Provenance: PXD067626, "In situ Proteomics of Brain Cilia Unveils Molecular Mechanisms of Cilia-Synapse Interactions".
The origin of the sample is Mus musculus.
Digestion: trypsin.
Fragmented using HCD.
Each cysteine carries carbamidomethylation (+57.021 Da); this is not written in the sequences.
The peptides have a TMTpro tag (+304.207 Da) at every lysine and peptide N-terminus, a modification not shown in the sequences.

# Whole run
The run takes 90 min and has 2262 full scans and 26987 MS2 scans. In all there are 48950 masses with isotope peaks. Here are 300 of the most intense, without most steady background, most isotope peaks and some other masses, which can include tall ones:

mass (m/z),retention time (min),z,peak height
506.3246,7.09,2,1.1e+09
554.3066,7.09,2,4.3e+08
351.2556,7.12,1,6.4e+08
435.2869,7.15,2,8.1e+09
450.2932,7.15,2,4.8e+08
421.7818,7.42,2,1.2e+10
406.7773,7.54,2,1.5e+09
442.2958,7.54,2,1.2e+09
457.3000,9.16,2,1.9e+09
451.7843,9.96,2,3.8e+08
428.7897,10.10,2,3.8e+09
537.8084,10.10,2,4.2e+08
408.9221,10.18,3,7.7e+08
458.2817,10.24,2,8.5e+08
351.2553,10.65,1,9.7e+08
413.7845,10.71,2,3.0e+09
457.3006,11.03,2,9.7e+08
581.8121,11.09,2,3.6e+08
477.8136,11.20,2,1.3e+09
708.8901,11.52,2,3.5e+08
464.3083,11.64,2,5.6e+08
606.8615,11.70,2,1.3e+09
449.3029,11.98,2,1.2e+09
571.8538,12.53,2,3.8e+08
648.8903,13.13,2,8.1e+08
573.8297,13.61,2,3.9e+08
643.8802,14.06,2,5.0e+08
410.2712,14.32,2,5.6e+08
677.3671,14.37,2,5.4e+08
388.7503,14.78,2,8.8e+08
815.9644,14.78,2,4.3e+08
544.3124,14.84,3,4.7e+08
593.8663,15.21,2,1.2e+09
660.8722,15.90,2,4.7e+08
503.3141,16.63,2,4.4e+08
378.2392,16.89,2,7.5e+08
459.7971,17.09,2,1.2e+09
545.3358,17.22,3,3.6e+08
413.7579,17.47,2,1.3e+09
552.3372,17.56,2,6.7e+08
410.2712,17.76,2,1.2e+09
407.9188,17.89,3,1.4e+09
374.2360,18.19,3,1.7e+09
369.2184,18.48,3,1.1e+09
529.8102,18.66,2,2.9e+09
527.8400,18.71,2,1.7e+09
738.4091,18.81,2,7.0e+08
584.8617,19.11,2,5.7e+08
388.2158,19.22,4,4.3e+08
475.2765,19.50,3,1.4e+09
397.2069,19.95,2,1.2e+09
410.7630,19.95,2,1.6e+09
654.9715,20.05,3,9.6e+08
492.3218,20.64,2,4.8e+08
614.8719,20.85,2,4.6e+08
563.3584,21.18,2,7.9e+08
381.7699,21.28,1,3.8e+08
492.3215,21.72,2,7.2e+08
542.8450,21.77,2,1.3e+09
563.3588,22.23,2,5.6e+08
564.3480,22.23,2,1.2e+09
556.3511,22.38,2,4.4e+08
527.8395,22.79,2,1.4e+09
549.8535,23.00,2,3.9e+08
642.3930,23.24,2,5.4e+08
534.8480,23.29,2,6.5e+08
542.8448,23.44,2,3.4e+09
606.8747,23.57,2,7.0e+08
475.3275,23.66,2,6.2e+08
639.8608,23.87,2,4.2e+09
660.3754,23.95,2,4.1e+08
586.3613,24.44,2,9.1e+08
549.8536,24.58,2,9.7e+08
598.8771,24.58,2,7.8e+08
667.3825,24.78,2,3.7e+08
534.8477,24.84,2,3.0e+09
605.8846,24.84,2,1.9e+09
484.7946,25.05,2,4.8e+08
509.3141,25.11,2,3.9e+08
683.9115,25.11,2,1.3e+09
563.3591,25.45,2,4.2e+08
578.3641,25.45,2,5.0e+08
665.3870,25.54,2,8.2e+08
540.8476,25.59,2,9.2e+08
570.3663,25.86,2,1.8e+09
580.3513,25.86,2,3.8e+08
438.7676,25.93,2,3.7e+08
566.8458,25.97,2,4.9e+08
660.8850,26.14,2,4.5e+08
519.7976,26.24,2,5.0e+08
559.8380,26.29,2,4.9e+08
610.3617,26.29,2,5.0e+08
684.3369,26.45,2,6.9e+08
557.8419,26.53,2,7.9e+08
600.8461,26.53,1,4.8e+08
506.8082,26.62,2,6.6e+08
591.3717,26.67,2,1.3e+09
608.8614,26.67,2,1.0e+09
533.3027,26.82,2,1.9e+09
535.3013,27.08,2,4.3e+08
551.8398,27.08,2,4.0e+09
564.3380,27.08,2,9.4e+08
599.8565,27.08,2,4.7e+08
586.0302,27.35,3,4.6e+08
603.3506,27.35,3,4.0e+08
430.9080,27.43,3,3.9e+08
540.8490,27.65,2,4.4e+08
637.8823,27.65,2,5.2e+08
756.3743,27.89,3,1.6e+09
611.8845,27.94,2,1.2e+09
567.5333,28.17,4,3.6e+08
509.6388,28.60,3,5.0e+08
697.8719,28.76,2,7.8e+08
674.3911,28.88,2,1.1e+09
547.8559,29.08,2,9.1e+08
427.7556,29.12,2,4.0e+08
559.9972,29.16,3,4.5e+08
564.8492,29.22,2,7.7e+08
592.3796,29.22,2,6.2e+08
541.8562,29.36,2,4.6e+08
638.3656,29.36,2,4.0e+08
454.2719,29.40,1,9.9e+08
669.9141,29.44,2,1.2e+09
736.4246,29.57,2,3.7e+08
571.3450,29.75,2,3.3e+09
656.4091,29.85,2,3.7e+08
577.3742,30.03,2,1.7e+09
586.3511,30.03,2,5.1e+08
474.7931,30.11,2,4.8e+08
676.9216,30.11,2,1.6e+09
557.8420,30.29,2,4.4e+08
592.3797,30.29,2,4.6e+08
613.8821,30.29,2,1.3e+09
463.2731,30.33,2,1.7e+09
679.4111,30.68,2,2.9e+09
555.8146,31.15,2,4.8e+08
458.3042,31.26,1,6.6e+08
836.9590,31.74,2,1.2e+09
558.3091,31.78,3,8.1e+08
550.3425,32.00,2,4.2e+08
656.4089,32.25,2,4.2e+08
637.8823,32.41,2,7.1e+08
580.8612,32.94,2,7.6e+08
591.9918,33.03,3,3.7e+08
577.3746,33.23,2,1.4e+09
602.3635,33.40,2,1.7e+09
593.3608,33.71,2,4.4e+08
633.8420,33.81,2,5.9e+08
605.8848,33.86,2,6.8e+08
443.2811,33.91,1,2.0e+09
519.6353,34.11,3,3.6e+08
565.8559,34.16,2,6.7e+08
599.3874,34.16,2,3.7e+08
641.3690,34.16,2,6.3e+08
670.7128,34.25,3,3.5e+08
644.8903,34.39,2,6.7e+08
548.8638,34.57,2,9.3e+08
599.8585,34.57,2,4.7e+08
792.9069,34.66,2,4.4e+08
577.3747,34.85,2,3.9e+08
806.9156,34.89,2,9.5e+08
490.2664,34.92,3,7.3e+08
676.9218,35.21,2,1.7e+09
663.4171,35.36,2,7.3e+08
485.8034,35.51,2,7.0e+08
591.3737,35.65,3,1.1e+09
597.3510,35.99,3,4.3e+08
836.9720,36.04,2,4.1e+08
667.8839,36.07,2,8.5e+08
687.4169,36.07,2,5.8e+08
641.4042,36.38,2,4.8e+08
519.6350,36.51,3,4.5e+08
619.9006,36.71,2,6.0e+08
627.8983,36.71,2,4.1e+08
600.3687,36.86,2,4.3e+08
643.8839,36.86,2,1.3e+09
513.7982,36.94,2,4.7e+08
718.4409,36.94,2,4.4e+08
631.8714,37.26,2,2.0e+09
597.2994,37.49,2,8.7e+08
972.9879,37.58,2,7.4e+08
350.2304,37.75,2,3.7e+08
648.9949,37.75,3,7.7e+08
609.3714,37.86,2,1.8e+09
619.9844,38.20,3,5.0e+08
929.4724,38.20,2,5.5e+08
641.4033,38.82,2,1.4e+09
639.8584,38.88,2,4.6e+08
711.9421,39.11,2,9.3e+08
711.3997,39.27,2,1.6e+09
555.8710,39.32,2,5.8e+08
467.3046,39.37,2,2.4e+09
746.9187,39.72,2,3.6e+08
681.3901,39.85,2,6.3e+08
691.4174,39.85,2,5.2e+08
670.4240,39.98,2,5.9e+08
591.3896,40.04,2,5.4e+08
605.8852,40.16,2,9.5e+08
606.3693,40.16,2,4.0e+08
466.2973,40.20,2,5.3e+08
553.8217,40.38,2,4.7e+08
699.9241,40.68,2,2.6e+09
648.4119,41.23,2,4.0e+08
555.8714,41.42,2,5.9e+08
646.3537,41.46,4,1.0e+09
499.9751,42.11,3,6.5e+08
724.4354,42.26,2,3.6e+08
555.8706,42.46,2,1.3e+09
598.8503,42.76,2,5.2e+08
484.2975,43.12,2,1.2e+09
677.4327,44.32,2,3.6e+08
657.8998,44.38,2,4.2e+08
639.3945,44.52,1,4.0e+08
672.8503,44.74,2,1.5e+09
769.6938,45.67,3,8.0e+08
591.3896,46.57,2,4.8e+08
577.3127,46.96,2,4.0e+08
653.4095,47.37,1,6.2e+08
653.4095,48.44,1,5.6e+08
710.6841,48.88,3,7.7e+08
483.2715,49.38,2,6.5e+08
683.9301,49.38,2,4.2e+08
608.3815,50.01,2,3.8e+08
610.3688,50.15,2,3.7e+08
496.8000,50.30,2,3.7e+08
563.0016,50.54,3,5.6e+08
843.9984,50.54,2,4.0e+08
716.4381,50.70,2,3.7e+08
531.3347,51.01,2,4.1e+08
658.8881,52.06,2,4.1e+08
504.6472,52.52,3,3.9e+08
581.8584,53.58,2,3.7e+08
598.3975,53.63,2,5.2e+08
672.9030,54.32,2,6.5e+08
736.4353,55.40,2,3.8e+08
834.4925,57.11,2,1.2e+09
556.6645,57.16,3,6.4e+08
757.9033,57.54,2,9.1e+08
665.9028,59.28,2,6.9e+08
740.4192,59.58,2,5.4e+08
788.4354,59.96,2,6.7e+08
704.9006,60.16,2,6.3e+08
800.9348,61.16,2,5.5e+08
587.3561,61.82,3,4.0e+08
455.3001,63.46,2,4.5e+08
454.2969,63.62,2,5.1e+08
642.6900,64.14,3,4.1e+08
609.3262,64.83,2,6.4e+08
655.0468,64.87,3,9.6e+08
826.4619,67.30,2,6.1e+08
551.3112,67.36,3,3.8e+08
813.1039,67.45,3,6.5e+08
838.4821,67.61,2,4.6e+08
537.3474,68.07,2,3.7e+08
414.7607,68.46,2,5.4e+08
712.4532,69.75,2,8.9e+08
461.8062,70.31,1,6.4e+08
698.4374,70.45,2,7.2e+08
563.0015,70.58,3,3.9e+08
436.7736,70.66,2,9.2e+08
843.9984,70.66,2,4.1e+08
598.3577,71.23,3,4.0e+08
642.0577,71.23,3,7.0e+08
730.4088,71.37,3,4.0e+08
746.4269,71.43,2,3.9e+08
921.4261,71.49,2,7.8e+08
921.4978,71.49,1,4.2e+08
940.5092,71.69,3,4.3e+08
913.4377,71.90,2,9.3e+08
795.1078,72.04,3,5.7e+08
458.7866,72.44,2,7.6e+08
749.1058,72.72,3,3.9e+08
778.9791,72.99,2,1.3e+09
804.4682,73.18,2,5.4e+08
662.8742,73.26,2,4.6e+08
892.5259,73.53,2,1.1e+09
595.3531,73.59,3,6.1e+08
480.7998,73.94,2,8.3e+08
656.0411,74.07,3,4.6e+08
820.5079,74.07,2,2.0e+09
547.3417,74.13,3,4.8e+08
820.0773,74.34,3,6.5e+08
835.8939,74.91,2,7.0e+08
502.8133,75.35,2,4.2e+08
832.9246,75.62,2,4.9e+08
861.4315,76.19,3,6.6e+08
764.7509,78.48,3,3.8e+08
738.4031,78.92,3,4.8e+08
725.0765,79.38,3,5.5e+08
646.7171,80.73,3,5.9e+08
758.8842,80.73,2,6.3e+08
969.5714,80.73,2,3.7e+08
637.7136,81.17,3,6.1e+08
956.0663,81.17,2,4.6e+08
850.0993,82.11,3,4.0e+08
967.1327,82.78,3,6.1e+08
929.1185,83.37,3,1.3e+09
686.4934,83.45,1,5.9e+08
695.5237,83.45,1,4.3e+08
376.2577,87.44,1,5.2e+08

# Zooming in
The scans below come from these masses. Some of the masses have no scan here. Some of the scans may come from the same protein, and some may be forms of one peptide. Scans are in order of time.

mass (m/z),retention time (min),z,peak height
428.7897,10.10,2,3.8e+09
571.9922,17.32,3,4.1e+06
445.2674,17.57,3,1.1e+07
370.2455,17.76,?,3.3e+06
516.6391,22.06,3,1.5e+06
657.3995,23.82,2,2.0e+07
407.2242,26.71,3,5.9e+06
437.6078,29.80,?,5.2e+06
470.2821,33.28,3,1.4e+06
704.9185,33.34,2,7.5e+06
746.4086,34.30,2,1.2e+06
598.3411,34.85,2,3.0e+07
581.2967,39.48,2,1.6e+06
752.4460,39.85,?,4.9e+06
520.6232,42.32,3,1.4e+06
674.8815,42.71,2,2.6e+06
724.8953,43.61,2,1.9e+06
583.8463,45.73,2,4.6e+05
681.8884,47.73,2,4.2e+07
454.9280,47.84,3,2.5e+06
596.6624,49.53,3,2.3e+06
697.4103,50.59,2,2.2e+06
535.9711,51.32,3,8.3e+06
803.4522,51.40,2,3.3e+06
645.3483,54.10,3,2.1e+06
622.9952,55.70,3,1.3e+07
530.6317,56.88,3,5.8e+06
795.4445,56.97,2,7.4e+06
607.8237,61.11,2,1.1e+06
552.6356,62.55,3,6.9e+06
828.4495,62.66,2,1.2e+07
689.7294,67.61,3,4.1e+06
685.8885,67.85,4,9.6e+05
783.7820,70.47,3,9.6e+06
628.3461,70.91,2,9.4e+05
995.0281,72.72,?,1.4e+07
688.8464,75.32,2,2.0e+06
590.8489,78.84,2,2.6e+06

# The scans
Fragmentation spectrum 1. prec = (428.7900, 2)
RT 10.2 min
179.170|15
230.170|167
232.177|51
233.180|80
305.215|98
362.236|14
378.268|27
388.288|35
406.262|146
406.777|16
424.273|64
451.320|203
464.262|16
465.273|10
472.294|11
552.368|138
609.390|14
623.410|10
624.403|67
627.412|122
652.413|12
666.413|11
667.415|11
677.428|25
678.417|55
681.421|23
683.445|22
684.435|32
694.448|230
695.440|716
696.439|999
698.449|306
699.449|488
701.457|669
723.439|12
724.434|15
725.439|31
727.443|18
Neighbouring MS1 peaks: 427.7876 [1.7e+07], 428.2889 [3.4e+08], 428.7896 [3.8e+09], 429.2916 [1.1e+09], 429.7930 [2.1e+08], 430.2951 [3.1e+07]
Shortlist: not identified

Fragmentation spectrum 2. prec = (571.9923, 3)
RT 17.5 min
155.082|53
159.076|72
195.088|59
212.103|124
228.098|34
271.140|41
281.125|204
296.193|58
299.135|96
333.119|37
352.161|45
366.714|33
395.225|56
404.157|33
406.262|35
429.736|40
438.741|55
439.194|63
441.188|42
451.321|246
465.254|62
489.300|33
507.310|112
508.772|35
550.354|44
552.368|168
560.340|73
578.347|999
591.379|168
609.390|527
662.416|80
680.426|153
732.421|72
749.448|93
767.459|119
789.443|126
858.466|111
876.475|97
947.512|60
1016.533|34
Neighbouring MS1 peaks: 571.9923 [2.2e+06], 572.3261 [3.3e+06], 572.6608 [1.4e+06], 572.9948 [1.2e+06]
Shortlist:
1. TTAPGGSASAGTK (very high, 99%)
From: Cytoskeleton-associated protein 5 (Ckap5, A2AGT5)
Matched peaks: 578.347 -> b3, 609.390 -> y3, 451.321 -> y1, 591.379 -> y3-H2O, 552.368 -> y2, 680.426 -> y4, 789.443 -> b6, 212.103 -> int(PGG), 767.459 -> y5, 507.310 -> b2, 858.466 -> b7-H2O, 876.475 -> b7, 299.135 -> int(PGGS), 749.448 -> y5-H2O, 662.416 -> y4-H2O, 560.340 -> b3-H2O, 732.421 -> b5, 159.076 -> int(SA), 947.512 -> b8, 296.193 -> y3-H2O++, 155.082 -> int(PG), 550.354 -> a3, 406.262 -> b1, 1016.533 -> b9-H2O, 489.300 -> b2-H2O

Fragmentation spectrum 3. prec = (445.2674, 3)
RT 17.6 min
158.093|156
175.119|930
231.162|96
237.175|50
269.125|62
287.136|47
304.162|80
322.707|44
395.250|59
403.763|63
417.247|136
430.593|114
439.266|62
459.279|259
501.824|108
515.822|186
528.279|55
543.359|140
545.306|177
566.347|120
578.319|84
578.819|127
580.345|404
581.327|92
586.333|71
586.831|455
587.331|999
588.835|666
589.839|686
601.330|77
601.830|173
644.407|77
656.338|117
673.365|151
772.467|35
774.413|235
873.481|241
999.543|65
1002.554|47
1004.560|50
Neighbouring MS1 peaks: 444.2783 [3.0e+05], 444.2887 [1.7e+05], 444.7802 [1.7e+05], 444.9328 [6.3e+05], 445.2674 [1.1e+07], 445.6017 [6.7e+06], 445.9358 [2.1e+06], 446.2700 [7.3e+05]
Shortlist:
1. RVTQQLER (very high, 99%)
From: Charged multivesicular body protein 6 (Chmp6, P0C0A3)
Matched peaks: 175.119 -> y1, 580.345 -> b7++, 459.279 -> b5++, 873.481 -> y7, 774.413 -> y6, 515.822 -> b6++, 545.306 -> y4, 158.093 -> y1-NH3, 673.365 -> y5, 543.359 -> b2-NH3, 417.247 -> y3, 656.338 -> y5-NH3, 231.162 -> b1++, 304.162 -> y2, 644.407 -> b3-NH3, 439.266 -> precursor-H2O+++, 395.250 -> b4++, 528.279 -> y4-NH3, 287.136 -> y2-NH3, 322.707 -> b3-NH3++, 772.467 -> b4-NH3

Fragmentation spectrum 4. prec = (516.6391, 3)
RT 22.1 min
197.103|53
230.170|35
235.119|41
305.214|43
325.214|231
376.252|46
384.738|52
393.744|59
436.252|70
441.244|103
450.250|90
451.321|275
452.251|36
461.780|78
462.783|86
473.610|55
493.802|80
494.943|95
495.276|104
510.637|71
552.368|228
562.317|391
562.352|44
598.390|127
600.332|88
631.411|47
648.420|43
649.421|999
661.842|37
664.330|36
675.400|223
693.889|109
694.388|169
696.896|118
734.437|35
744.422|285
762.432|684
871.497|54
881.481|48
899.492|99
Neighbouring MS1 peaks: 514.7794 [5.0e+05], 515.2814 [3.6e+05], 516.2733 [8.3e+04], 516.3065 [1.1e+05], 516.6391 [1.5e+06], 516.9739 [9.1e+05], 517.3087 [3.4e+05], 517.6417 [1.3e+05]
Shortlist:
1. AADISHPTK (very high, 99%)
From: Dual specificity calcium/calmodulin-dependent 3',5'-cyclic nucleotide phosphodiesterase 1B (Pde1b, Q01065)
Matched peaks: 649.421 -> y3, 762.432 -> b5, 562.317 -> b3, 744.422 -> b5-H2O, 451.321 -> y1, 325.214 -> y3++, 552.368 -> y2, 675.400 -> b4, 441.244 -> b6-H2O++, 899.492 -> b6, 450.250 -> b6++, 493.802 -> y6++, 510.637 -> precursor-H2O+++, 393.744 -> y4++, 871.497 -> a6, 384.738 -> y4-H2O++, 881.481 -> b6-H2O, 631.411 -> y3-H2O, 376.252 -> b1, 305.214 -> whole tag, 235.119 -> int(HP), 734.437 -> a5

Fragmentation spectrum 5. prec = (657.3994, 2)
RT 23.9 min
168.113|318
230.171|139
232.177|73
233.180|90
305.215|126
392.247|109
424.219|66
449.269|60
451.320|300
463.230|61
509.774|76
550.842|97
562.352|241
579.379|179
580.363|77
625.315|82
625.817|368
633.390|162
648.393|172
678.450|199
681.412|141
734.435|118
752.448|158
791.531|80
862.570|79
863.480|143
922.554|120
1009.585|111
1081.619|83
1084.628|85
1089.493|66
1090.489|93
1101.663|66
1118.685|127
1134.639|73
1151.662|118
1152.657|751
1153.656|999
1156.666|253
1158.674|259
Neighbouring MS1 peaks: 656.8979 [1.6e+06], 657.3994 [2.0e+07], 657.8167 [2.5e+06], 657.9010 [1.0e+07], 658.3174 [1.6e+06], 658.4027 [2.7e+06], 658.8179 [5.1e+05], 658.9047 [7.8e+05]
Shortlist:
1. SGLATEK (very high, 99%)
From: Cytoskeleton-associated protein 5 (Ckap5, A2AGT5)
Matched peaks: 451.320 -> y1, 562.352 -> b3, 648.393 -> precursor-H2O++, 633.390 -> b4, 752.448 -> y4, 863.480 -> b6, 681.412 -> y3, 305.215 -> whole tag, 922.554 -> y6, 734.435 -> b5, 392.247 -> b1, 580.363 -> y2, 449.269 -> b2

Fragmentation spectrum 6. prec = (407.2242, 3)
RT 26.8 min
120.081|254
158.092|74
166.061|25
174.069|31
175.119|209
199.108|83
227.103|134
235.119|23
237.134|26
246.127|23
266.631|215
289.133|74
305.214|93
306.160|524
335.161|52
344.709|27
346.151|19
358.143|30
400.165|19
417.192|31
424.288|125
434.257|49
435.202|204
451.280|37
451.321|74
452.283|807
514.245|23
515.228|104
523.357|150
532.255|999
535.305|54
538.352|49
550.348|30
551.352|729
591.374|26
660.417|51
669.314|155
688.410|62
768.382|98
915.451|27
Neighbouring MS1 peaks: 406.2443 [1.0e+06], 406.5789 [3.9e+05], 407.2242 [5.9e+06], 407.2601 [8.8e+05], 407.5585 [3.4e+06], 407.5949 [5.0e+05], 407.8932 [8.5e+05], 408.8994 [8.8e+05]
Shortlist:
1. FVHPEMR (very high, 99%)
From: Dedicator of cytokinesis protein 3 (Dock3, Q8CIQ7)
Matched peaks: 532.255 -> y4, 452.283 -> b1, 551.352 -> b2, 306.160 -> y2, 120.081 -> imm. F, 266.631 -> y4++, 175.119 -> y1, 435.202 -> y3, 669.314 -> y5, 523.357 -> a2, 227.103 -> int(PE), 424.288 -> a1, 515.228 -> y4-NH3, 768.382 -> y6, 305.214 -> whole tag, 199.108 -> int(PE-CO), 289.133 -> y2-NH3, 158.092 -> y1-NH3, 688.410 -> b3, 335.161 -> y5++, 660.417 -> a3, 417.192 -> y3-H2O, 358.143 -> int(PEM), 344.709 -> b3++, 237.134 -> int(VH), 514.245 -> y4-H2O, 235.119 -> int(HP)

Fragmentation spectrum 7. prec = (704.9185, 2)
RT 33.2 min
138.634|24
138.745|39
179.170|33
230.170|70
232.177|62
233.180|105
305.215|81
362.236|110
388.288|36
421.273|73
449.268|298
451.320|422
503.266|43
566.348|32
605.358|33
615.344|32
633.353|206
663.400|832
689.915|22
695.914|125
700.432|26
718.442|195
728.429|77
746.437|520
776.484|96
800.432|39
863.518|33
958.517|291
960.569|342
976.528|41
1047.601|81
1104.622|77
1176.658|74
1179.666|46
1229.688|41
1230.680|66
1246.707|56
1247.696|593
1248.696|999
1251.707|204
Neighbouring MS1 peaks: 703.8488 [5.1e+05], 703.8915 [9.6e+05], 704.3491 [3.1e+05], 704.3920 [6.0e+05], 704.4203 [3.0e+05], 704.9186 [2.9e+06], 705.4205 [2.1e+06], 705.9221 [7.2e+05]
Shortlist:
1. GSPSLPDK (very high, 99%)
From: Dedicator of cytokinesis protein 3 (Dock3, Q8CIQ7)
Matched peaks: 663.400 -> y3, 746.437 -> b5, 451.320 -> y1, 960.569 -> y6, 449.268 -> b2, 958.517 -> b7, 633.353 -> b4, 718.442 -> a5, 695.914 -> precursor-H2O++, 362.236 -> b1, 776.484 -> y4, 305.215 -> whole tag, 1047.601 -> y7, 728.429 -> b5-H2O, 421.273 -> a2, 605.358 -> a4, 863.518 -> y5, 566.348 -> y2, 615.344 -> b4-H2O

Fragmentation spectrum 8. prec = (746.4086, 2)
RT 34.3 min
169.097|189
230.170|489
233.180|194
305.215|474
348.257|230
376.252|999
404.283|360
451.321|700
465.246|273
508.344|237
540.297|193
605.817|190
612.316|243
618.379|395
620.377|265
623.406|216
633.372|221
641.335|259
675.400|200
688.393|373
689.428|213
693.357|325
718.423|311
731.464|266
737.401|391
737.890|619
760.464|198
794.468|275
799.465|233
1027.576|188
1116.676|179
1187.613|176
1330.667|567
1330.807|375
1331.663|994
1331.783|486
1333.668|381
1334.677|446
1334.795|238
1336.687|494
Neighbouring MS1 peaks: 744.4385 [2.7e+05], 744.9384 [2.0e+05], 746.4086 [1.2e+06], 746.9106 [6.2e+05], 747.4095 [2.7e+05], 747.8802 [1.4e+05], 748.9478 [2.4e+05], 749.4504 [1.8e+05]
Shortlist:
1. CLDAYNK (high, 85%)
From: Protein NipSnap homolog 2 (Nipsnap2, O55126)
Matched peaks: 451.321 -> y1, 305.215 -> whole tag, 737.401 -> precursor-H2O++, 693.357 -> b3, 465.246 -> b1, 799.465 -> y4, 1027.576 -> y6

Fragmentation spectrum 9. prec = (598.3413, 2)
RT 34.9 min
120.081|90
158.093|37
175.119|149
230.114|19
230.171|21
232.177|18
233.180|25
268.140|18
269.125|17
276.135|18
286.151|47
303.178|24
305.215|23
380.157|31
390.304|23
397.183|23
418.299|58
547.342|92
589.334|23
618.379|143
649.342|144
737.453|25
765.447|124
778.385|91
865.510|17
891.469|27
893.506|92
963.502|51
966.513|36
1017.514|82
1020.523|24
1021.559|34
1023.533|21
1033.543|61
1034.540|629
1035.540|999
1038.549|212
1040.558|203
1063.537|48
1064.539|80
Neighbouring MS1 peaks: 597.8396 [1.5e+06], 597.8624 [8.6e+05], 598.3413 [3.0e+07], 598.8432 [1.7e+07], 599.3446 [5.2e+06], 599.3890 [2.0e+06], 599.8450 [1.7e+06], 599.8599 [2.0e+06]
Shortlist:
1. LEAFQQR (very high, 99%)
From: Dedicator of cytokinesis protein 3 (Dock3, Q8CIQ7) (or a close relative)
Matched peaks: 175.119 -> y1, 649.342 -> y5, 618.379 -> b3, 765.447 -> b4, 893.506 -> b5, 547.342 -> b2, 778.385 -> y6, 120.081 -> imm. F, 418.299 -> b1, 286.151 -> y2-NH3, 158.093 -> y1-NH3, 1021.559 -> b6, 737.453 -> a4, 303.178 -> y2, 305.215 -> whole tag, 589.334 -> precursor-H2O++, 390.304 -> a1, 865.510 -> a5

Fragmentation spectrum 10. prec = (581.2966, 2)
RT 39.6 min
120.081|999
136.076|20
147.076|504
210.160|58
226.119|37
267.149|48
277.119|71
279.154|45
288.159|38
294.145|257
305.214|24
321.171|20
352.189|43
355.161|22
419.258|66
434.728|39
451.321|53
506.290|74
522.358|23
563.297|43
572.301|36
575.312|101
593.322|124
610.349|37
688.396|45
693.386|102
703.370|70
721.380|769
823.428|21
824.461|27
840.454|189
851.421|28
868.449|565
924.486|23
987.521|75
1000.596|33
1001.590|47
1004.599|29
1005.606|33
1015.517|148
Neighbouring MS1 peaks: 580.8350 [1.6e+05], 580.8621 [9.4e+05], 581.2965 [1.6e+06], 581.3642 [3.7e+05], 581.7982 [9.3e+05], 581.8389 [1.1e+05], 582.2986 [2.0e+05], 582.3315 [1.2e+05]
Shortlist:
1. NSSQFFQ (very high, 99%)
From: Cytoskeleton-associated protein 5 (Ckap5, A2AGT5)
Matched peaks: 120.081 -> imm. F, 721.380 -> b4, 868.449 -> b5, 147.076 -> y1, 294.145 -> y2, 840.454 -> a5, 1015.517 -> b6, 593.322 -> b3, 693.386 -> a4, 575.312 -> b3-H2O, 987.521 -> a6, 506.290 -> b2, 277.119 -> y2-NH3, 703.370 -> b4-H2O, 419.258 -> b1, 851.421 -> b5-NH3, 305.214 -> whole tag

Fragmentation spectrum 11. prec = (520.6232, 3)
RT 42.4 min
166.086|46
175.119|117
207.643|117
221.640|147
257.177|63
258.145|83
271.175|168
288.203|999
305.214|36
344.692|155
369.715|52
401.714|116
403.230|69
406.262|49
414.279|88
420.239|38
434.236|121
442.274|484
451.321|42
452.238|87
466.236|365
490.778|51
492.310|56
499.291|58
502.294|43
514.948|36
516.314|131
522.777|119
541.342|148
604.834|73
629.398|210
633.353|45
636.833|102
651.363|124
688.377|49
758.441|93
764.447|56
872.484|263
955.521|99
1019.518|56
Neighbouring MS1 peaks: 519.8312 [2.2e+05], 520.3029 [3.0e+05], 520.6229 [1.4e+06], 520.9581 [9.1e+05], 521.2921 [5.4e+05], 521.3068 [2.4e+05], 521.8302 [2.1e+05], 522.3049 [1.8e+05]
Shortlist:
1. HVM[Oxidation]NELIDLR (very high, 99%)
From: Dedicator of cytokinesis protein 3 (Dock3, Q8CIQ7)
Matched peaks: 288.203 -> y2, 442.274 -> b1, 466.236 -> b5++, 872.484 -> y7, 629.398 -> y5, 271.175 -> b2++, 344.692 -> b3++, 541.342 -> b2, 221.640 -> b1++, 516.314 -> y4, 522.777 -> b6++, 175.119 -> y1, 401.714 -> b4++, 636.833 -> b8++, 955.521 -> y8-CH4SO, 758.441 -> y6, 414.279 -> a1, 403.230 -> y3, 499.291 -> y4-NH3, 1019.518 -> y8, 688.377 -> b3, 514.948 -> precursor-NH3+++, 305.214 -> whole tag

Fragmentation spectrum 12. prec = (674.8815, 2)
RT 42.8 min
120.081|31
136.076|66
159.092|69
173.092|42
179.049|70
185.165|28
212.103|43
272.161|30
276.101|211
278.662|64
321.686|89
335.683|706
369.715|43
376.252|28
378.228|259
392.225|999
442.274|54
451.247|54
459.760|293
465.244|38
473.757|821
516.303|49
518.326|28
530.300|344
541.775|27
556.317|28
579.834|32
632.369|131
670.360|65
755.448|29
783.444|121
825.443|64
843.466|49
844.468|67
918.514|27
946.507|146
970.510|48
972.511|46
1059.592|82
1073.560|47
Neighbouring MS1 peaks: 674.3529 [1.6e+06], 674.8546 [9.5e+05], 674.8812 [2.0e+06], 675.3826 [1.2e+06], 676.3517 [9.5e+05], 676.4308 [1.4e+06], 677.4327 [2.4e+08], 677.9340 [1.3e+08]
Shortlist:
1. HNNLYLVAT (very high, 99%)
From: AP-1 complex subunit mu-1 (Ap1m1, P35585)
Matched peaks: 392.225 -> b4++, 473.757 -> b5++, 530.300 -> b6++, 946.507 -> b5, 783.444 -> b4, 1059.592 -> b6, 136.076 -> imm. Y, 670.360 -> b3, 442.274 -> b1, 173.092 -> y2-H2O, 465.244 -> b5-NH3++, 579.834 -> b7++, 272.161 -> y3-H2O, 755.448 -> a4, 556.317 -> b2, 918.514 -> a5

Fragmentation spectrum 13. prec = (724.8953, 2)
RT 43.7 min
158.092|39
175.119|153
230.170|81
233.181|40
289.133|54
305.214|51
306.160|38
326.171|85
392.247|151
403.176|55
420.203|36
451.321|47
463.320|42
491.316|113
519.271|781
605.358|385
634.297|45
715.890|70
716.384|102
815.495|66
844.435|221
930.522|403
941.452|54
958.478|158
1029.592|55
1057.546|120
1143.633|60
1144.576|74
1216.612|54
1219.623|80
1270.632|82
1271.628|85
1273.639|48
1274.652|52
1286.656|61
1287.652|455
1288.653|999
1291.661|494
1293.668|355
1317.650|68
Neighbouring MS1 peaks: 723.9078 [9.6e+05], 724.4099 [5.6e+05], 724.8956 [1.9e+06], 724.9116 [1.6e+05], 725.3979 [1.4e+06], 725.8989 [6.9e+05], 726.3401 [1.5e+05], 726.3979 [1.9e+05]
Shortlist:
1. SVNPIDVNMR (very high, 99%)
From: NAD(P)H oxidoreductase RTN4IP1, mitochondrial (Rtn4ip1, A0A0R4J0S3)
Matched peaks: 519.271 -> y4, 930.522 -> b6, 605.358 -> b3, 844.435 -> y7, 958.478 -> y8, 175.119 -> y1, 392.247 -> b1, 1057.546 -> y9, 491.316 -> b2, 716.384 -> precursor-NH3++, 326.171 -> int(PID), 715.890 -> precursor-H2O++, 815.495 -> b5, 1143.633 -> b8, 403.176 -> y3-NH3, 1029.592 -> b7, 289.133 -> y2-NH3, 941.452 -> y8-NH3, 305.214 -> whole tag, 634.297 -> y5, 463.320 -> a2, 158.092 -> y1-NH3, 306.160 -> y2, 420.203 -> y3

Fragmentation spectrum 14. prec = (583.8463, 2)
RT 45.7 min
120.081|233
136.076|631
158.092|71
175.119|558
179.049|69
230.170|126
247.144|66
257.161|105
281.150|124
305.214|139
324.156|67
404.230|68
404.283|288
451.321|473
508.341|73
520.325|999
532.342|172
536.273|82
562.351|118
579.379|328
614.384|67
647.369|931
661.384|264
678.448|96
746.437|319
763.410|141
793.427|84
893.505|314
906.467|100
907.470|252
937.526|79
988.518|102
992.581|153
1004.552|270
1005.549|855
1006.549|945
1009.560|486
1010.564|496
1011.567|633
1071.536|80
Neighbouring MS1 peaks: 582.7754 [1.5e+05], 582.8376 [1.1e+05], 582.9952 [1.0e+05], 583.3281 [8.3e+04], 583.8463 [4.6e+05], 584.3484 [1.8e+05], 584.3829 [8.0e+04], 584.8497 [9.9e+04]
Shortlist:
1. VQDVFVR (very high, 99%)
From: Transmembrane protein 186 (Tmem186, Q9CR76)
Matched peaks: 520.325 -> y4, 647.369 -> b3, 175.119 -> y1, 746.437 -> b4, 893.505 -> b5, 404.283 -> b1, 120.081 -> imm. F, 532.342 -> b2, 992.581 -> b6, 763.410 -> y6, 305.214 -> whole tag, 257.161 -> y2-NH3, 158.092 -> y1-NH3, 404.230 -> y3-NH3

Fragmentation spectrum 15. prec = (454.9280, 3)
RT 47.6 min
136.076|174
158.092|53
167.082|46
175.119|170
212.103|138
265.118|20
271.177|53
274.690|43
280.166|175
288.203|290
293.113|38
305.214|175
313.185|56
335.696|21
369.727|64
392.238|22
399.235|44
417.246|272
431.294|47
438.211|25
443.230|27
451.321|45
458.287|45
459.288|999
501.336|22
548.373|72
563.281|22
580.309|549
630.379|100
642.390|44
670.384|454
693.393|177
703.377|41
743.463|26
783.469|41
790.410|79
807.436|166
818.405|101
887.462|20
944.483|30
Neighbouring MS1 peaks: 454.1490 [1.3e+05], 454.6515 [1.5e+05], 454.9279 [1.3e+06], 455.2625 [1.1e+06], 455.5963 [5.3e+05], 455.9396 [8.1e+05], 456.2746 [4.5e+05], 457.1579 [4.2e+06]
Shortlist:
1. PGPNIYELR (very high, 99%)
From: Protein NipSnap homolog 2 (Nipsnap2, O55126)
Matched peaks: 459.288 -> b2, 580.309 -> y4, 670.384 -> b4, 288.203 -> y2, 417.246 -> y3, 693.393 -> y5, 305.214 -> whole tag, 136.076 -> imm. Y, 175.119 -> y1, 807.436 -> y6, 212.103 -> int(PN), 790.410 -> y6-NH3, 158.092 -> y1-NH3, 271.177 -> y2-NH3, 431.294 -> a2, 399.235 -> y3-H2O, 642.390 -> a4, 783.469 -> b5, 293.113 -> int(YE), 944.483 -> y8-NH3, 563.281 -> y4-NH3, 887.462 -> y7-NH3, 265.118 -> int(YE-CO)

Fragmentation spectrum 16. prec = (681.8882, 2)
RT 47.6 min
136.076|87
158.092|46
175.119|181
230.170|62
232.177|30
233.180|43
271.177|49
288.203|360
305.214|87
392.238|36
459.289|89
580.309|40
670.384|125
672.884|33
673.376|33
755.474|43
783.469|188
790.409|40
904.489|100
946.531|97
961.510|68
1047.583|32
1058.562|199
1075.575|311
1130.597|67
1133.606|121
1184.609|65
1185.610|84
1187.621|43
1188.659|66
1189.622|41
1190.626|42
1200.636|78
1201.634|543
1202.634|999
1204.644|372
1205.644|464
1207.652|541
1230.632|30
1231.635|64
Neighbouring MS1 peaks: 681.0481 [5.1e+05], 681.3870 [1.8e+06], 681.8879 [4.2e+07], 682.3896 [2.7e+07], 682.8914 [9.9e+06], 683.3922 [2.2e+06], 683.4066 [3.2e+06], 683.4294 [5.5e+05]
Same neutral mass as scan 15, at another charge and at about the same time. Shared peaks include that scan's b2, b4, b5, y1, y2 and y4.
Shortlist:
1. PGPNIYELR (very high, 99%)
From: Protein NipSnap homolog 2 (Nipsnap2, O55126)
Matched peaks: 288.203 -> y2, 1075.575 -> b7, 783.469 -> b5, 175.119 -> y1, 670.384 -> b4, 904.489 -> y7, 946.531 -> b6, 459.289 -> b2, 305.214 -> whole tag, 136.076 -> imm. Y, 961.510 -> y8, 1188.659 -> b8, 271.177 -> y2-NH3, 158.092 -> y1-NH3, 755.474 -> a5, 580.309 -> y4, 790.409 -> y6-NH3, 672.884 -> precursor-H2O++, 673.376 -> precursor-NH3++, 1047.583 -> a7

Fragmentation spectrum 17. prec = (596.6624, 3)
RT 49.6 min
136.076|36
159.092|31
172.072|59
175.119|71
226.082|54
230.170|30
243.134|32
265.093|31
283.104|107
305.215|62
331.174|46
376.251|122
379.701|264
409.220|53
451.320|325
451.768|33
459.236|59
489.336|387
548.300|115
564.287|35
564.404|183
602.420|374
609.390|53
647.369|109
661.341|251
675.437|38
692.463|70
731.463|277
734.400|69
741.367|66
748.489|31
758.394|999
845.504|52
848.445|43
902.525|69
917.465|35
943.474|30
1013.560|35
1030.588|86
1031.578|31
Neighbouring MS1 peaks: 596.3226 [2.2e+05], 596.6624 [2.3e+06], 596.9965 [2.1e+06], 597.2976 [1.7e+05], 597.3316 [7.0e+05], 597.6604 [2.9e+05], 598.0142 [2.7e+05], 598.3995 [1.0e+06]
Shortlist:
1. AILENGQPPNFQR (very high, 99%)
From: Dedicator of cytokinesis protein 3 (Dock3, Q8CIQ7)
Matched peaks: 758.394 -> y6, 489.336 -> b2, 602.420 -> b3, 731.463 -> b4, 379.701 -> y6++, 661.341 -> y5, 376.251 -> b1, 1030.588 -> b7, 175.119 -> y1, 902.525 -> b6, 741.367 -> y6-NH3, 305.215 -> whole tag, 172.072 -> int(NG), 845.504 -> b5, 331.174 -> y5++, 564.287 -> y4, 1013.560 -> b7-NH3, 243.134 -> int(LE), 943.474 -> y8

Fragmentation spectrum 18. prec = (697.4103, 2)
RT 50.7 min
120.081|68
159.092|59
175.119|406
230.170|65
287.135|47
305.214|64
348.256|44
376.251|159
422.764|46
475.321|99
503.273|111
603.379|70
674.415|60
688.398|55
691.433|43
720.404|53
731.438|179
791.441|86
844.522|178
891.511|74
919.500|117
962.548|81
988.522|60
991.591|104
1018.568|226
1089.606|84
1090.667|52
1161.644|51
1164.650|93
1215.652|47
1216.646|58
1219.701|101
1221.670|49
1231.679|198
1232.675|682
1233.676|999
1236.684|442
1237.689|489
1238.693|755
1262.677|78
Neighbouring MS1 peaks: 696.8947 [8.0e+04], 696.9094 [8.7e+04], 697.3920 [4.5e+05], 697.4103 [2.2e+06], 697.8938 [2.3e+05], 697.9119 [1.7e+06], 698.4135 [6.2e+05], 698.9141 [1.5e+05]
Shortlist:
1. AVQAGIFVER (very high, 99%)
From: Dual specificity calcium/calmodulin-dependent 3',5'-cyclic nucleotide phosphodiesterase 1B (Pde1b, Q01065) (or a close relative)
Matched peaks: 175.119 -> y1, 1018.568 -> y9, 731.438 -> b5, 844.522 -> b6, 376.251 -> b1, 919.500 -> y8, 991.591 -> b7, 1219.701 -> b9, 475.321 -> b2, 791.441 -> y7, 603.379 -> b3, 120.081 -> imm. F, 305.214 -> whole tag, 674.415 -> b4, 720.404 -> y6, 1090.667 -> b8, 287.135 -> y2-NH3, 348.256 -> a1

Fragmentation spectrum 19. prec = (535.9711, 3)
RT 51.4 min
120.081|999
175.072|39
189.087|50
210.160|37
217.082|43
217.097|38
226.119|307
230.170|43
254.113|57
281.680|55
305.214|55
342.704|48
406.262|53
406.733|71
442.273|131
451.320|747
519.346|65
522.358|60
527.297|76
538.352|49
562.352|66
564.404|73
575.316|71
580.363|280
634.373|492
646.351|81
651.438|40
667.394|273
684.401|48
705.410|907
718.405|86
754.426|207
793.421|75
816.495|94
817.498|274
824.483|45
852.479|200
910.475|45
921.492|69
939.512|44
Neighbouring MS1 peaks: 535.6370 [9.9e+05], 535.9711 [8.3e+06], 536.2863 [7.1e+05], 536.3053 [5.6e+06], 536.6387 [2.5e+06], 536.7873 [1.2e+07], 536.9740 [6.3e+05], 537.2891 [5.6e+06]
Shortlist:
1. TLDAFSSEK (very high, 99%)
From: Serine/threonine-protein phosphatase CPPED1 (Cpped1, Q8BFS6)
Matched peaks: 120.081 -> imm. F, 705.410 -> b4, 451.320 -> y1, 634.373 -> b3, 580.363 -> y2, 667.394 -> y3, 754.426 -> y4, 852.479 -> b5, 921.492 -> b6-H2O, 562.352 -> y2-H2O, 519.346 -> b2, 305.214 -> whole tag, 281.680 -> y2-H2O++, 406.262 -> b1, 189.087 -> int(SE-CO), 824.483 -> a5, 939.512 -> b6, 217.082 -> int(SE), 175.072 -> int(SS)

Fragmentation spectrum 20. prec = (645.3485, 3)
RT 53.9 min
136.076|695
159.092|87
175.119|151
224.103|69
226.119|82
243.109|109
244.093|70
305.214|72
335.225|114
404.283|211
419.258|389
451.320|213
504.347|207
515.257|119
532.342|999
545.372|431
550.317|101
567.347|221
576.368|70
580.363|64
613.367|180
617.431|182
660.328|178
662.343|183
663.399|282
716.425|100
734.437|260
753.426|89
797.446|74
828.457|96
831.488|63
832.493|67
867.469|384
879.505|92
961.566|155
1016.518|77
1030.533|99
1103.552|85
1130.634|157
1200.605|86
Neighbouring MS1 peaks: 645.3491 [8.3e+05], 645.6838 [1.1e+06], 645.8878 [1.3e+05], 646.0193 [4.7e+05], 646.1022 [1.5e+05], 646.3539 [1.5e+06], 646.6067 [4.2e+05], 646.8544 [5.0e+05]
Shortlist:
1. VTASAPSGMSQPLLDR (very high, 99%)
From: Ephrin type-B receptor 3 (Ephb3, P54754)
Matched peaks: 663.399 -> b4, 734.437 -> b5, 404.283 -> b1, 613.367 -> y5, 175.119 -> y1, 716.425 -> b5-H2O, 828.457 -> y7, 1200.605 -> y11, 1103.552 -> y10, 1016.518 -> y9, 305.214 -> whole tag, 576.368 -> b3, 832.493 -> b6 isotope, 831.488 -> b6

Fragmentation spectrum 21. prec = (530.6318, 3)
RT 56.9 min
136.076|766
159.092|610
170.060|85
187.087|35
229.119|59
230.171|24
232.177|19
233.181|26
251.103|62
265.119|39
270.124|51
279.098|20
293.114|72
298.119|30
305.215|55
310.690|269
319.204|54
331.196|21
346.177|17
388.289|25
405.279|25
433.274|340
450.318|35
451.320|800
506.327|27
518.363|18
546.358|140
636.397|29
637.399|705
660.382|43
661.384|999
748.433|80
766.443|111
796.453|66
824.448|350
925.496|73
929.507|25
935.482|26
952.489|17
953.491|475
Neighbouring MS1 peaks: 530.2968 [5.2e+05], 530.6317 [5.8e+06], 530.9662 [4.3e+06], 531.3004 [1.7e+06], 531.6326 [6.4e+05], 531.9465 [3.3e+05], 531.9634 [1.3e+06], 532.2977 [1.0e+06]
Shortlist:
1. QLDYEWK (very high, 99%)
From: 5'-AMP-activated protein kinase catalytic subunit alpha-1 (Prkaa1, Q5EG47)
Matched peaks: 661.384 -> b3, 451.320 -> y1, 136.076 -> imm. Y, 637.399 -> y2, 159.092 -> imm. W, 953.491 -> b5, 824.448 -> b4, 433.274 -> b1, 310.690 -> y2-NH3++, 546.358 -> b2, 766.443 -> y3, 748.433 -> y3-H2O, 925.496 -> a5, 293.114 -> int(YE), 796.453 -> a4, 251.103 -> int(DY-CO), 229.119 -> int(LD), 305.215 -> whole tag, 319.204 -> y2++, 265.119 -> int(YE-CO), 935.482 -> b5-H2O, 929.507 -> y4, 405.279 -> a1, 279.098 -> int(DY), 518.363 -> a2

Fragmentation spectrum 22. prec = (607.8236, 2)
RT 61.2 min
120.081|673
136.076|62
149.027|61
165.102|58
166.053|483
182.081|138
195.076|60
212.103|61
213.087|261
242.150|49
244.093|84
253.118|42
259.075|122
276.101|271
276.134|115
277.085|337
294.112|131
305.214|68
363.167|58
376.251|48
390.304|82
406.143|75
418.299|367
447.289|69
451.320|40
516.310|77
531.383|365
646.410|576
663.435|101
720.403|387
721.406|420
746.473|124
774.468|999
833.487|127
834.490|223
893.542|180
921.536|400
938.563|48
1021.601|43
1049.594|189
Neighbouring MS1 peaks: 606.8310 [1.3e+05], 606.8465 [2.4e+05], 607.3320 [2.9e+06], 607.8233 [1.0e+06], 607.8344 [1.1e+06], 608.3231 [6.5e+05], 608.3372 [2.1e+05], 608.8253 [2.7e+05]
Shortlist:
1. LIDQFQM[Oxidation] (very high, 99%)
From: Dedicator of cytokinesis protein 3 (Dock3, Q8CIQ7)
Matched peaks: 774.468 -> b4, 120.081 -> imm. F, 646.410 -> b3, 166.053 -> y1, 921.536 -> b5, 418.299 -> b1, 531.383 -> b2, 277.085 -> y2-NH3, 276.101 -> y2-H2O, 1049.594 -> b6, 893.542 -> a5, 294.112 -> y2, 746.473 -> a4, 276.134 -> int(QF), 244.093 -> int(DQ), 390.304 -> a1, 305.214 -> whole tag, 1021.601 -> a6

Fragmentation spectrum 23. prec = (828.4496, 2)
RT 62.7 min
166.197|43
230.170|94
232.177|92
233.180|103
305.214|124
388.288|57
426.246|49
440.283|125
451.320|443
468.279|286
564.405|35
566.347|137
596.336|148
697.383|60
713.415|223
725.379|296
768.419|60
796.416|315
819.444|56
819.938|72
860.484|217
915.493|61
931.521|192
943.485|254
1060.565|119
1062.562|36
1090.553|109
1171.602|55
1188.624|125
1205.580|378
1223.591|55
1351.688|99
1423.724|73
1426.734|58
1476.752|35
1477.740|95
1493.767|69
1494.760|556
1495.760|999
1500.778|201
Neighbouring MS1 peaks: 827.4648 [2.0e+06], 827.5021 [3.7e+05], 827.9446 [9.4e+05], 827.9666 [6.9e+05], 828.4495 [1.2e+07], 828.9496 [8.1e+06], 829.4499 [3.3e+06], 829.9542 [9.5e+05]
Shortlist:
1. YQEAFFDK (very high, 99%)
From: Dedicator of cytokinesis protein 3 (Dock3, Q8CIQ7)
Matched peaks: 451.320 -> y1, 1205.580 -> b7, 796.416 -> b4, 725.379 -> b3, 468.279 -> b1, 943.485 -> b5, 713.415 -> y3, 860.484 -> y4, 931.521 -> y5, 596.336 -> b2, 566.347 -> y2, 440.283 -> a1, 1188.624 -> y7, 305.214 -> whole tag, 1060.565 -> y6, 1090.553 -> b6, 819.938 -> precursor-NH3++, 915.493 -> a5, 697.383 -> a3, 768.419 -> a4, 819.444 -> precursor-H2O++, 1171.602 -> y7-NH3, 1062.562 -> a6

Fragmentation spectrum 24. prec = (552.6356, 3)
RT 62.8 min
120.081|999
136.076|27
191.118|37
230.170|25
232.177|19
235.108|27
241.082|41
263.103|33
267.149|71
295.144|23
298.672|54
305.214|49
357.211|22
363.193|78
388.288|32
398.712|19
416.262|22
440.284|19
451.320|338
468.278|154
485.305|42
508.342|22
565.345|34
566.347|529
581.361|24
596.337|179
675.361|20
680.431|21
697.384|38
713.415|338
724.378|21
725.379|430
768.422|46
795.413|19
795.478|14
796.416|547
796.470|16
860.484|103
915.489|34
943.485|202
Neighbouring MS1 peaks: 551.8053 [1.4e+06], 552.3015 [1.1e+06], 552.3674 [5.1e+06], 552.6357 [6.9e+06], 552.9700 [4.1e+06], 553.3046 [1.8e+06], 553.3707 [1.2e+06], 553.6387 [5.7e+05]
Same neutral mass as scan 23, in a different charge state and at about the same time. Recurring here: scan 23's b2, b3, b4, b5, y1, y2, y3 and y4.
Shortlist:
1. YQEAFFDK (very high, 99%)
From: Dedicator of cytokinesis protein 3 (Dock3, Q8CIQ7)
Matched peaks: 120.081 -> imm. F, 796.416 -> b4, 566.347 -> y2, 725.379 -> b3, 713.415 -> y3, 451.320 -> y1, 943.485 -> b5, 596.337 -> b2, 468.278 -> b1, 860.484 -> y4, 267.149 -> int(FF-CO), 305.214 -> whole tag, 768.422 -> a4, 697.384 -> a3, 915.489 -> a5, 263.103 -> int(FD), 136.076 -> imm. Y, 235.108 -> int(FD-CO), 295.144 -> int(FF), 357.211 -> y3++, 440.284 -> a1

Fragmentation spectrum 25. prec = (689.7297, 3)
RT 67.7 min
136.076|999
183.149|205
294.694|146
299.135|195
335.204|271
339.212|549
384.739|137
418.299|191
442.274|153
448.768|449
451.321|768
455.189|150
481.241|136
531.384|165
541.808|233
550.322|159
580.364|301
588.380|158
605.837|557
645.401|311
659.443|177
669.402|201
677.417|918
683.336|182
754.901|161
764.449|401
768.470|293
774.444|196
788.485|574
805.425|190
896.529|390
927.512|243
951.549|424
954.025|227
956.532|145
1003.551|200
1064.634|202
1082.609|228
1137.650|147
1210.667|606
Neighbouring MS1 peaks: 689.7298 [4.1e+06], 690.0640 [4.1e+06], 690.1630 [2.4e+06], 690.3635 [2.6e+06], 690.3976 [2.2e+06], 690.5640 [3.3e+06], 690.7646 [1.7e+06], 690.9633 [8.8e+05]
Shortlist:
1. ILQEYITQEGHK (very high, 99%)
From: AP-1 complex subunit mu-1 (Ap1m1, P35585)
Matched peaks: 136.076 -> imm. Y, 451.321 -> y1, 788.485 -> b4, 951.549 -> b5, 645.401 -> y3, 1064.634 -> b6, 1003.551 -> y6, 774.444 -> y4, 418.299 -> b1, 659.443 -> b3, 531.384 -> b2, 588.380 -> y2, 294.694 -> y2++

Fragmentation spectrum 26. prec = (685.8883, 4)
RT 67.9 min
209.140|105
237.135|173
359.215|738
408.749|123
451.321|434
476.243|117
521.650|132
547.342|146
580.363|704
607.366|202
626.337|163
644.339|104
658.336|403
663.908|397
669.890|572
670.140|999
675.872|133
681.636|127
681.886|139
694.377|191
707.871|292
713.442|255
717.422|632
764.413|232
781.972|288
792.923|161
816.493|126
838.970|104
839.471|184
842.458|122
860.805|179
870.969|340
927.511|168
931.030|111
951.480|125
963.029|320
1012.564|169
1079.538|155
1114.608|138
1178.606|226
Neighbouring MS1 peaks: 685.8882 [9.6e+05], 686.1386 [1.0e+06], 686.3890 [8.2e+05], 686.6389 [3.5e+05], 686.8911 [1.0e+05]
Shortlist:
1. ELM[Oxidation]QEQVHVLGVGLAVHEK (very high, 99%)
From: Dedicator of cytokinesis protein 3 (Dock3, Q8CIQ7)
Matched peaks: 670.140 -> precursor-CH4SO++++ isotope, 359.215 -> y3++, 580.363 -> y2, 717.422 -> y3, 669.890 -> precursor-CH4SO++++, 451.321 -> y1, 658.336 -> b8++, 663.908 -> y10++, 870.969 -> b13++, 963.029 -> b15++, 707.871 -> b9++, 781.972 -> y12++, 713.442 -> y11++, 764.413 -> b10++, 1178.606 -> b7, 607.366 -> y9++, 694.377 -> b3, 237.135 -> int(VH), 1012.564 -> b16++, 927.511 -> b14++, 792.923 -> b11++, 1079.538 -> b6, 547.342 -> b2, 681.886 -> precursor-NH3++++ isotope, 1114.608 -> b7-CH4SO, 521.650 -> y12+++, 681.636 -> precursor-NH3++++, 816.493 -> y4, 951.480 -> b5, 408.749 -> y4++, 842.458 -> b12++, 209.140 -> int(VH-CO)

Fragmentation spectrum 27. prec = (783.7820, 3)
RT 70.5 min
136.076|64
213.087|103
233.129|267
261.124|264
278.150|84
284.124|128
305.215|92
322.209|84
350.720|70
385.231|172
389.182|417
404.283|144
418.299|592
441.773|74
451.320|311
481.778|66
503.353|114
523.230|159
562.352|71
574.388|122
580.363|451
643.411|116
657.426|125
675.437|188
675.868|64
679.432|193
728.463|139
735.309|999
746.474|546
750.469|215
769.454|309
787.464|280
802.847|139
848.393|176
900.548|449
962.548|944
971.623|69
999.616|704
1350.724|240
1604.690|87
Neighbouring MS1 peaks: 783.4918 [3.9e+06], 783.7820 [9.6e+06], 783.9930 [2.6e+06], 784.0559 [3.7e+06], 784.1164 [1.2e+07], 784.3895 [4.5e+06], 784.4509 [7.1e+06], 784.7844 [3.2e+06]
Shortlist:
1. LPQGSLVPYQPDAVEK (very high, 99%)
From: FAD synthase (Flad1, Q8R123)
Matched peaks: 962.548 -> y6, 999.616 -> b7, 418.299 -> b1, 580.363 -> y2, 900.548 -> b6, 389.182 -> int(PYQ), 451.320 -> y1, 769.454 -> b5-H2O, 787.464 -> b5, 233.129 -> int(PY-CO), 261.124 -> int(PY), 1350.724 -> y9, 750.469 -> y4, 679.432 -> y3, 284.124 -> int(PDA), 643.411 -> b3, 213.087 -> int(PD), 305.215 -> whole tag, 562.352 -> y2-H2O, 971.623 -> a7, 481.778 -> y6++, 136.076 -> imm. Y, 675.868 -> y9++

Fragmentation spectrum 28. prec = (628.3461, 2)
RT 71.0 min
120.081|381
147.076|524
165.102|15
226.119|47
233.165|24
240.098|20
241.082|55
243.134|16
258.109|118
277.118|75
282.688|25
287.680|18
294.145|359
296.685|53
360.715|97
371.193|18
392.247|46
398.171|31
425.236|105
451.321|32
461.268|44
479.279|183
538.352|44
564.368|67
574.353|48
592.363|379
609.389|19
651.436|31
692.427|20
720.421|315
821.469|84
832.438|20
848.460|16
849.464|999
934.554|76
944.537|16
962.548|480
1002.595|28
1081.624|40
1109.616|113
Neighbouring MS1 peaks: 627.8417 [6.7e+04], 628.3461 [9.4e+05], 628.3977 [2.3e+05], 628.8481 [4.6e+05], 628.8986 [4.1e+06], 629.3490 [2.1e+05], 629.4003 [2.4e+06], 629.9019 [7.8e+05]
Shortlist:
1. SSIQELFQ (very high, 99%)
From: Dedicator of cytokinesis protein 3 (Dock3, Q8CIQ7)
Matched peaks: 849.464 -> b5, 147.076 -> y1, 962.548 -> b6, 120.081 -> imm. F, 592.363 -> b3, 294.145 -> y2, 720.421 -> b4, 479.279 -> b2, 258.109 -> int(QE), 1109.616 -> b7, 821.469 -> a5, 934.554 -> a6, 277.118 -> y2-NH3, 564.368 -> a3, 574.353 -> b3-H2O, 392.247 -> b1, 461.268 -> b2-H2O, 1081.624 -> a7, 692.427 -> a4, 240.098 -> int(QE-H2O), 832.438 -> b5-NH3, 371.193 -> int(IQE), 944.537 -> b6-H2O, 243.134 -> int(EL)

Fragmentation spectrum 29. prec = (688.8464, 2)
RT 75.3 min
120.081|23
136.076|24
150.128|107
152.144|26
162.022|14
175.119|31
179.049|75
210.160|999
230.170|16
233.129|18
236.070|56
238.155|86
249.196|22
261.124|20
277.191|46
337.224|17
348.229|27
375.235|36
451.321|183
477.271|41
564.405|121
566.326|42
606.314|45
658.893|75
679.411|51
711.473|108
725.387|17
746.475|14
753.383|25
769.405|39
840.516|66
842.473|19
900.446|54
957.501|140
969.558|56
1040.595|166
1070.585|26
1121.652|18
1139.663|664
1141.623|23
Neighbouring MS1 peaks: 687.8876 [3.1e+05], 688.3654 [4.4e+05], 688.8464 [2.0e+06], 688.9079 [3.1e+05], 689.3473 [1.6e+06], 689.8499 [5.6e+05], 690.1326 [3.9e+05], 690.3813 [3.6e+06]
Shortlist:
1. NFLYDIAGC (high, 90%)
From: GMP synthase [glutamine-hydrolyzing] (Gmps, Q3THK7)
Matched peaks: 957.501 -> b5, 179.049 -> y1, 236.070 -> y2, 679.411 -> b3, 566.326 -> b2, 1070.585 -> b6, 136.076 -> imm. Y, 120.081 -> imm. F, 1141.623 -> b7, 842.473 -> b4

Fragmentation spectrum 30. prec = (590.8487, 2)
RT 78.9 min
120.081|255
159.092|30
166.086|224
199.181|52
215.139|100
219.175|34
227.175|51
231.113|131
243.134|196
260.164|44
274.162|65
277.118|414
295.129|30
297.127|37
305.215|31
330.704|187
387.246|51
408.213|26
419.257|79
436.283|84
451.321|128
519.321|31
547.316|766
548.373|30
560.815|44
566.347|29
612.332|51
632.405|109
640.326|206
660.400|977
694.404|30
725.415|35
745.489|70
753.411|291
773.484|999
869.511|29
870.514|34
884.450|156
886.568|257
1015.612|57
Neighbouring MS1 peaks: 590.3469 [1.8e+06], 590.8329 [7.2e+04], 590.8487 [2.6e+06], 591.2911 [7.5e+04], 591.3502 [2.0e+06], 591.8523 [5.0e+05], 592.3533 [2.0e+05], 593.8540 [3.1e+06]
Shortlist:
1. NQLLLEF (very high, 99%)
From: Protein NipSnap homolog 2 (Nipsnap2, O55126) (or a close relative)
Matched peaks: 773.484 -> b4, 660.400 -> b3, 547.316 -> b2, 277.118 -> y2-H2O, 886.568 -> b5, 120.081 -> imm. F, 166.086 -> y1, 243.134 -> int(LE), 632.405 -> a3, 215.139 -> int(LE-CO), 419.257 -> b1, 745.489 -> a4, 1015.612 -> b6, 199.181 -> int(LL-CO), 227.175 -> int(LL), 519.321 -> a2, 305.215 -> whole tag, 295.129 -> y2, 408.213 -> y3

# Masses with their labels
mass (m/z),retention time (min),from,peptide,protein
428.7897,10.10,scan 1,not assigned,-
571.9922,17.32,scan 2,TTAPGGSASAGTK,Ckap5
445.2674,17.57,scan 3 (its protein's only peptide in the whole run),RVTQQLER,Chmp6 (rests on one peptide)
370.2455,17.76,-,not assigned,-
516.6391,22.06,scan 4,AADISHPTK,Pde1b
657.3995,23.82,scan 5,SGLATEK,Ckap5
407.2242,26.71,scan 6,FVHPEMR,Dock3
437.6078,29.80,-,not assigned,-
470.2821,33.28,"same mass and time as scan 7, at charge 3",GSPSLPDK,Dock3
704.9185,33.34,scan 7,GSPSLPDK,Dock3
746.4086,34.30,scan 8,CLDAYNK,Nipsnap2
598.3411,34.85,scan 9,LEAFQQR,Dock3 (or a close relative)
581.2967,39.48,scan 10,NSSQFFQ,Ckap5
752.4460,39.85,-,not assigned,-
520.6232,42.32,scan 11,HVM[Oxidation]NELIDLR,Dock3
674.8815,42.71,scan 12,HNNLYLVAT,Ap1m1
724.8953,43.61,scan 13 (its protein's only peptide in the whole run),SVNPIDVNMR,Rtn4ip1 (rests on one peptide)
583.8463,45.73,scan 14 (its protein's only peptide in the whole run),VQDVFVR,Tmem186 (rests on one peptide)
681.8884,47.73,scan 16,PGPNIYELR,Nipsnap2
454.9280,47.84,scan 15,PGPNIYELR,Nipsnap2
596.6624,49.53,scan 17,AILENGQPPNFQR,Dock3
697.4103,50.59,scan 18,AVQAGIFVER,Pde1b (or a close relative)
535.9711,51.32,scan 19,TLDAFSSEK,Cpped1
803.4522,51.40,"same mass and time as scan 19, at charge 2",TLDAFSSEK,Cpped1
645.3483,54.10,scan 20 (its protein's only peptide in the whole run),VTASAPSGMSQPLLDR,Ephb3 (rests on one peptide)
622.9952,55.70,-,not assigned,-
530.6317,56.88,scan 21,QLDYEWK,Prkaa1
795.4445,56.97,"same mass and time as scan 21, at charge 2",QLDYEWK,Prkaa1
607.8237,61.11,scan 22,LIDQFQM[Oxidation],Dock3
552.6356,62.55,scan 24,YQEAFFDK,Dock3
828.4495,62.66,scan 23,YQEAFFDK,Dock3
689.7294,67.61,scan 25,ILQEYITQEGHK,Ap1m1
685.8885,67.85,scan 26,ELM[Oxidation]QEQVHVLGVGLAVHEK,Dock3
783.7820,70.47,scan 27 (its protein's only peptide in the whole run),LPQGSLVPYQPDAVEK,Flad1 (rests on one peptide)
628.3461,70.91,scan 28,SSIQELFQ,Dock3
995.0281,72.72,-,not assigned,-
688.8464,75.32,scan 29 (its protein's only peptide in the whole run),NFLYDIAGC,Gmps (rests on one peptide)
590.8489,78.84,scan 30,NQLLLEF,Nipsnap2 (or a close relative)

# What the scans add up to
- Scans 2, 5 and 10: 3 peptides of Cytoskeleton-associated protein 5 (Ckap5, A2AGT5). These scans cover residues 505-511, 560-572 and 1871-1877 of its 2032 residues.
- Scans 4 and 18: 2 peptides of Dual specificity calcium/calmodulin-dependent 3',5'-cyclic nucleotide phosphodiesterase 1B (Pde1b, Q01065). These scans cover residues 127-136 and 367-375 of its 535 residues. 1 of the peptides could also come from a close relative.
- Scans 6, 7, 9, 11, 17, 22, 23, 24, 26 and 28: 9 peptides of Dedicator of cytokinesis protein 3 (Dock3, Q8CIQ7). These scans cover residues 117-126, 757-764, 1380-1386, 1556-1563, 1581-1606, 1612-1618, 1762-1769 and 1795-1807 of its 2027 residues. 1 of the peptides could also come from a close relative.
- Scans 8, 15, 16 and 30: 3 peptides of Protein NipSnap homolog 2 (Nipsnap2, O55126). These scans cover residues 80-86, 161-167 and 177-185 of its 281 residues. 1 of the peptides could also come from a close relative.
- Scans 12 and 25: 2 peptides of AP-1 complex subunit mu-1 (Ap1m1, P35585). These scans cover residues 62-70 and 130-141 of its 423 residues.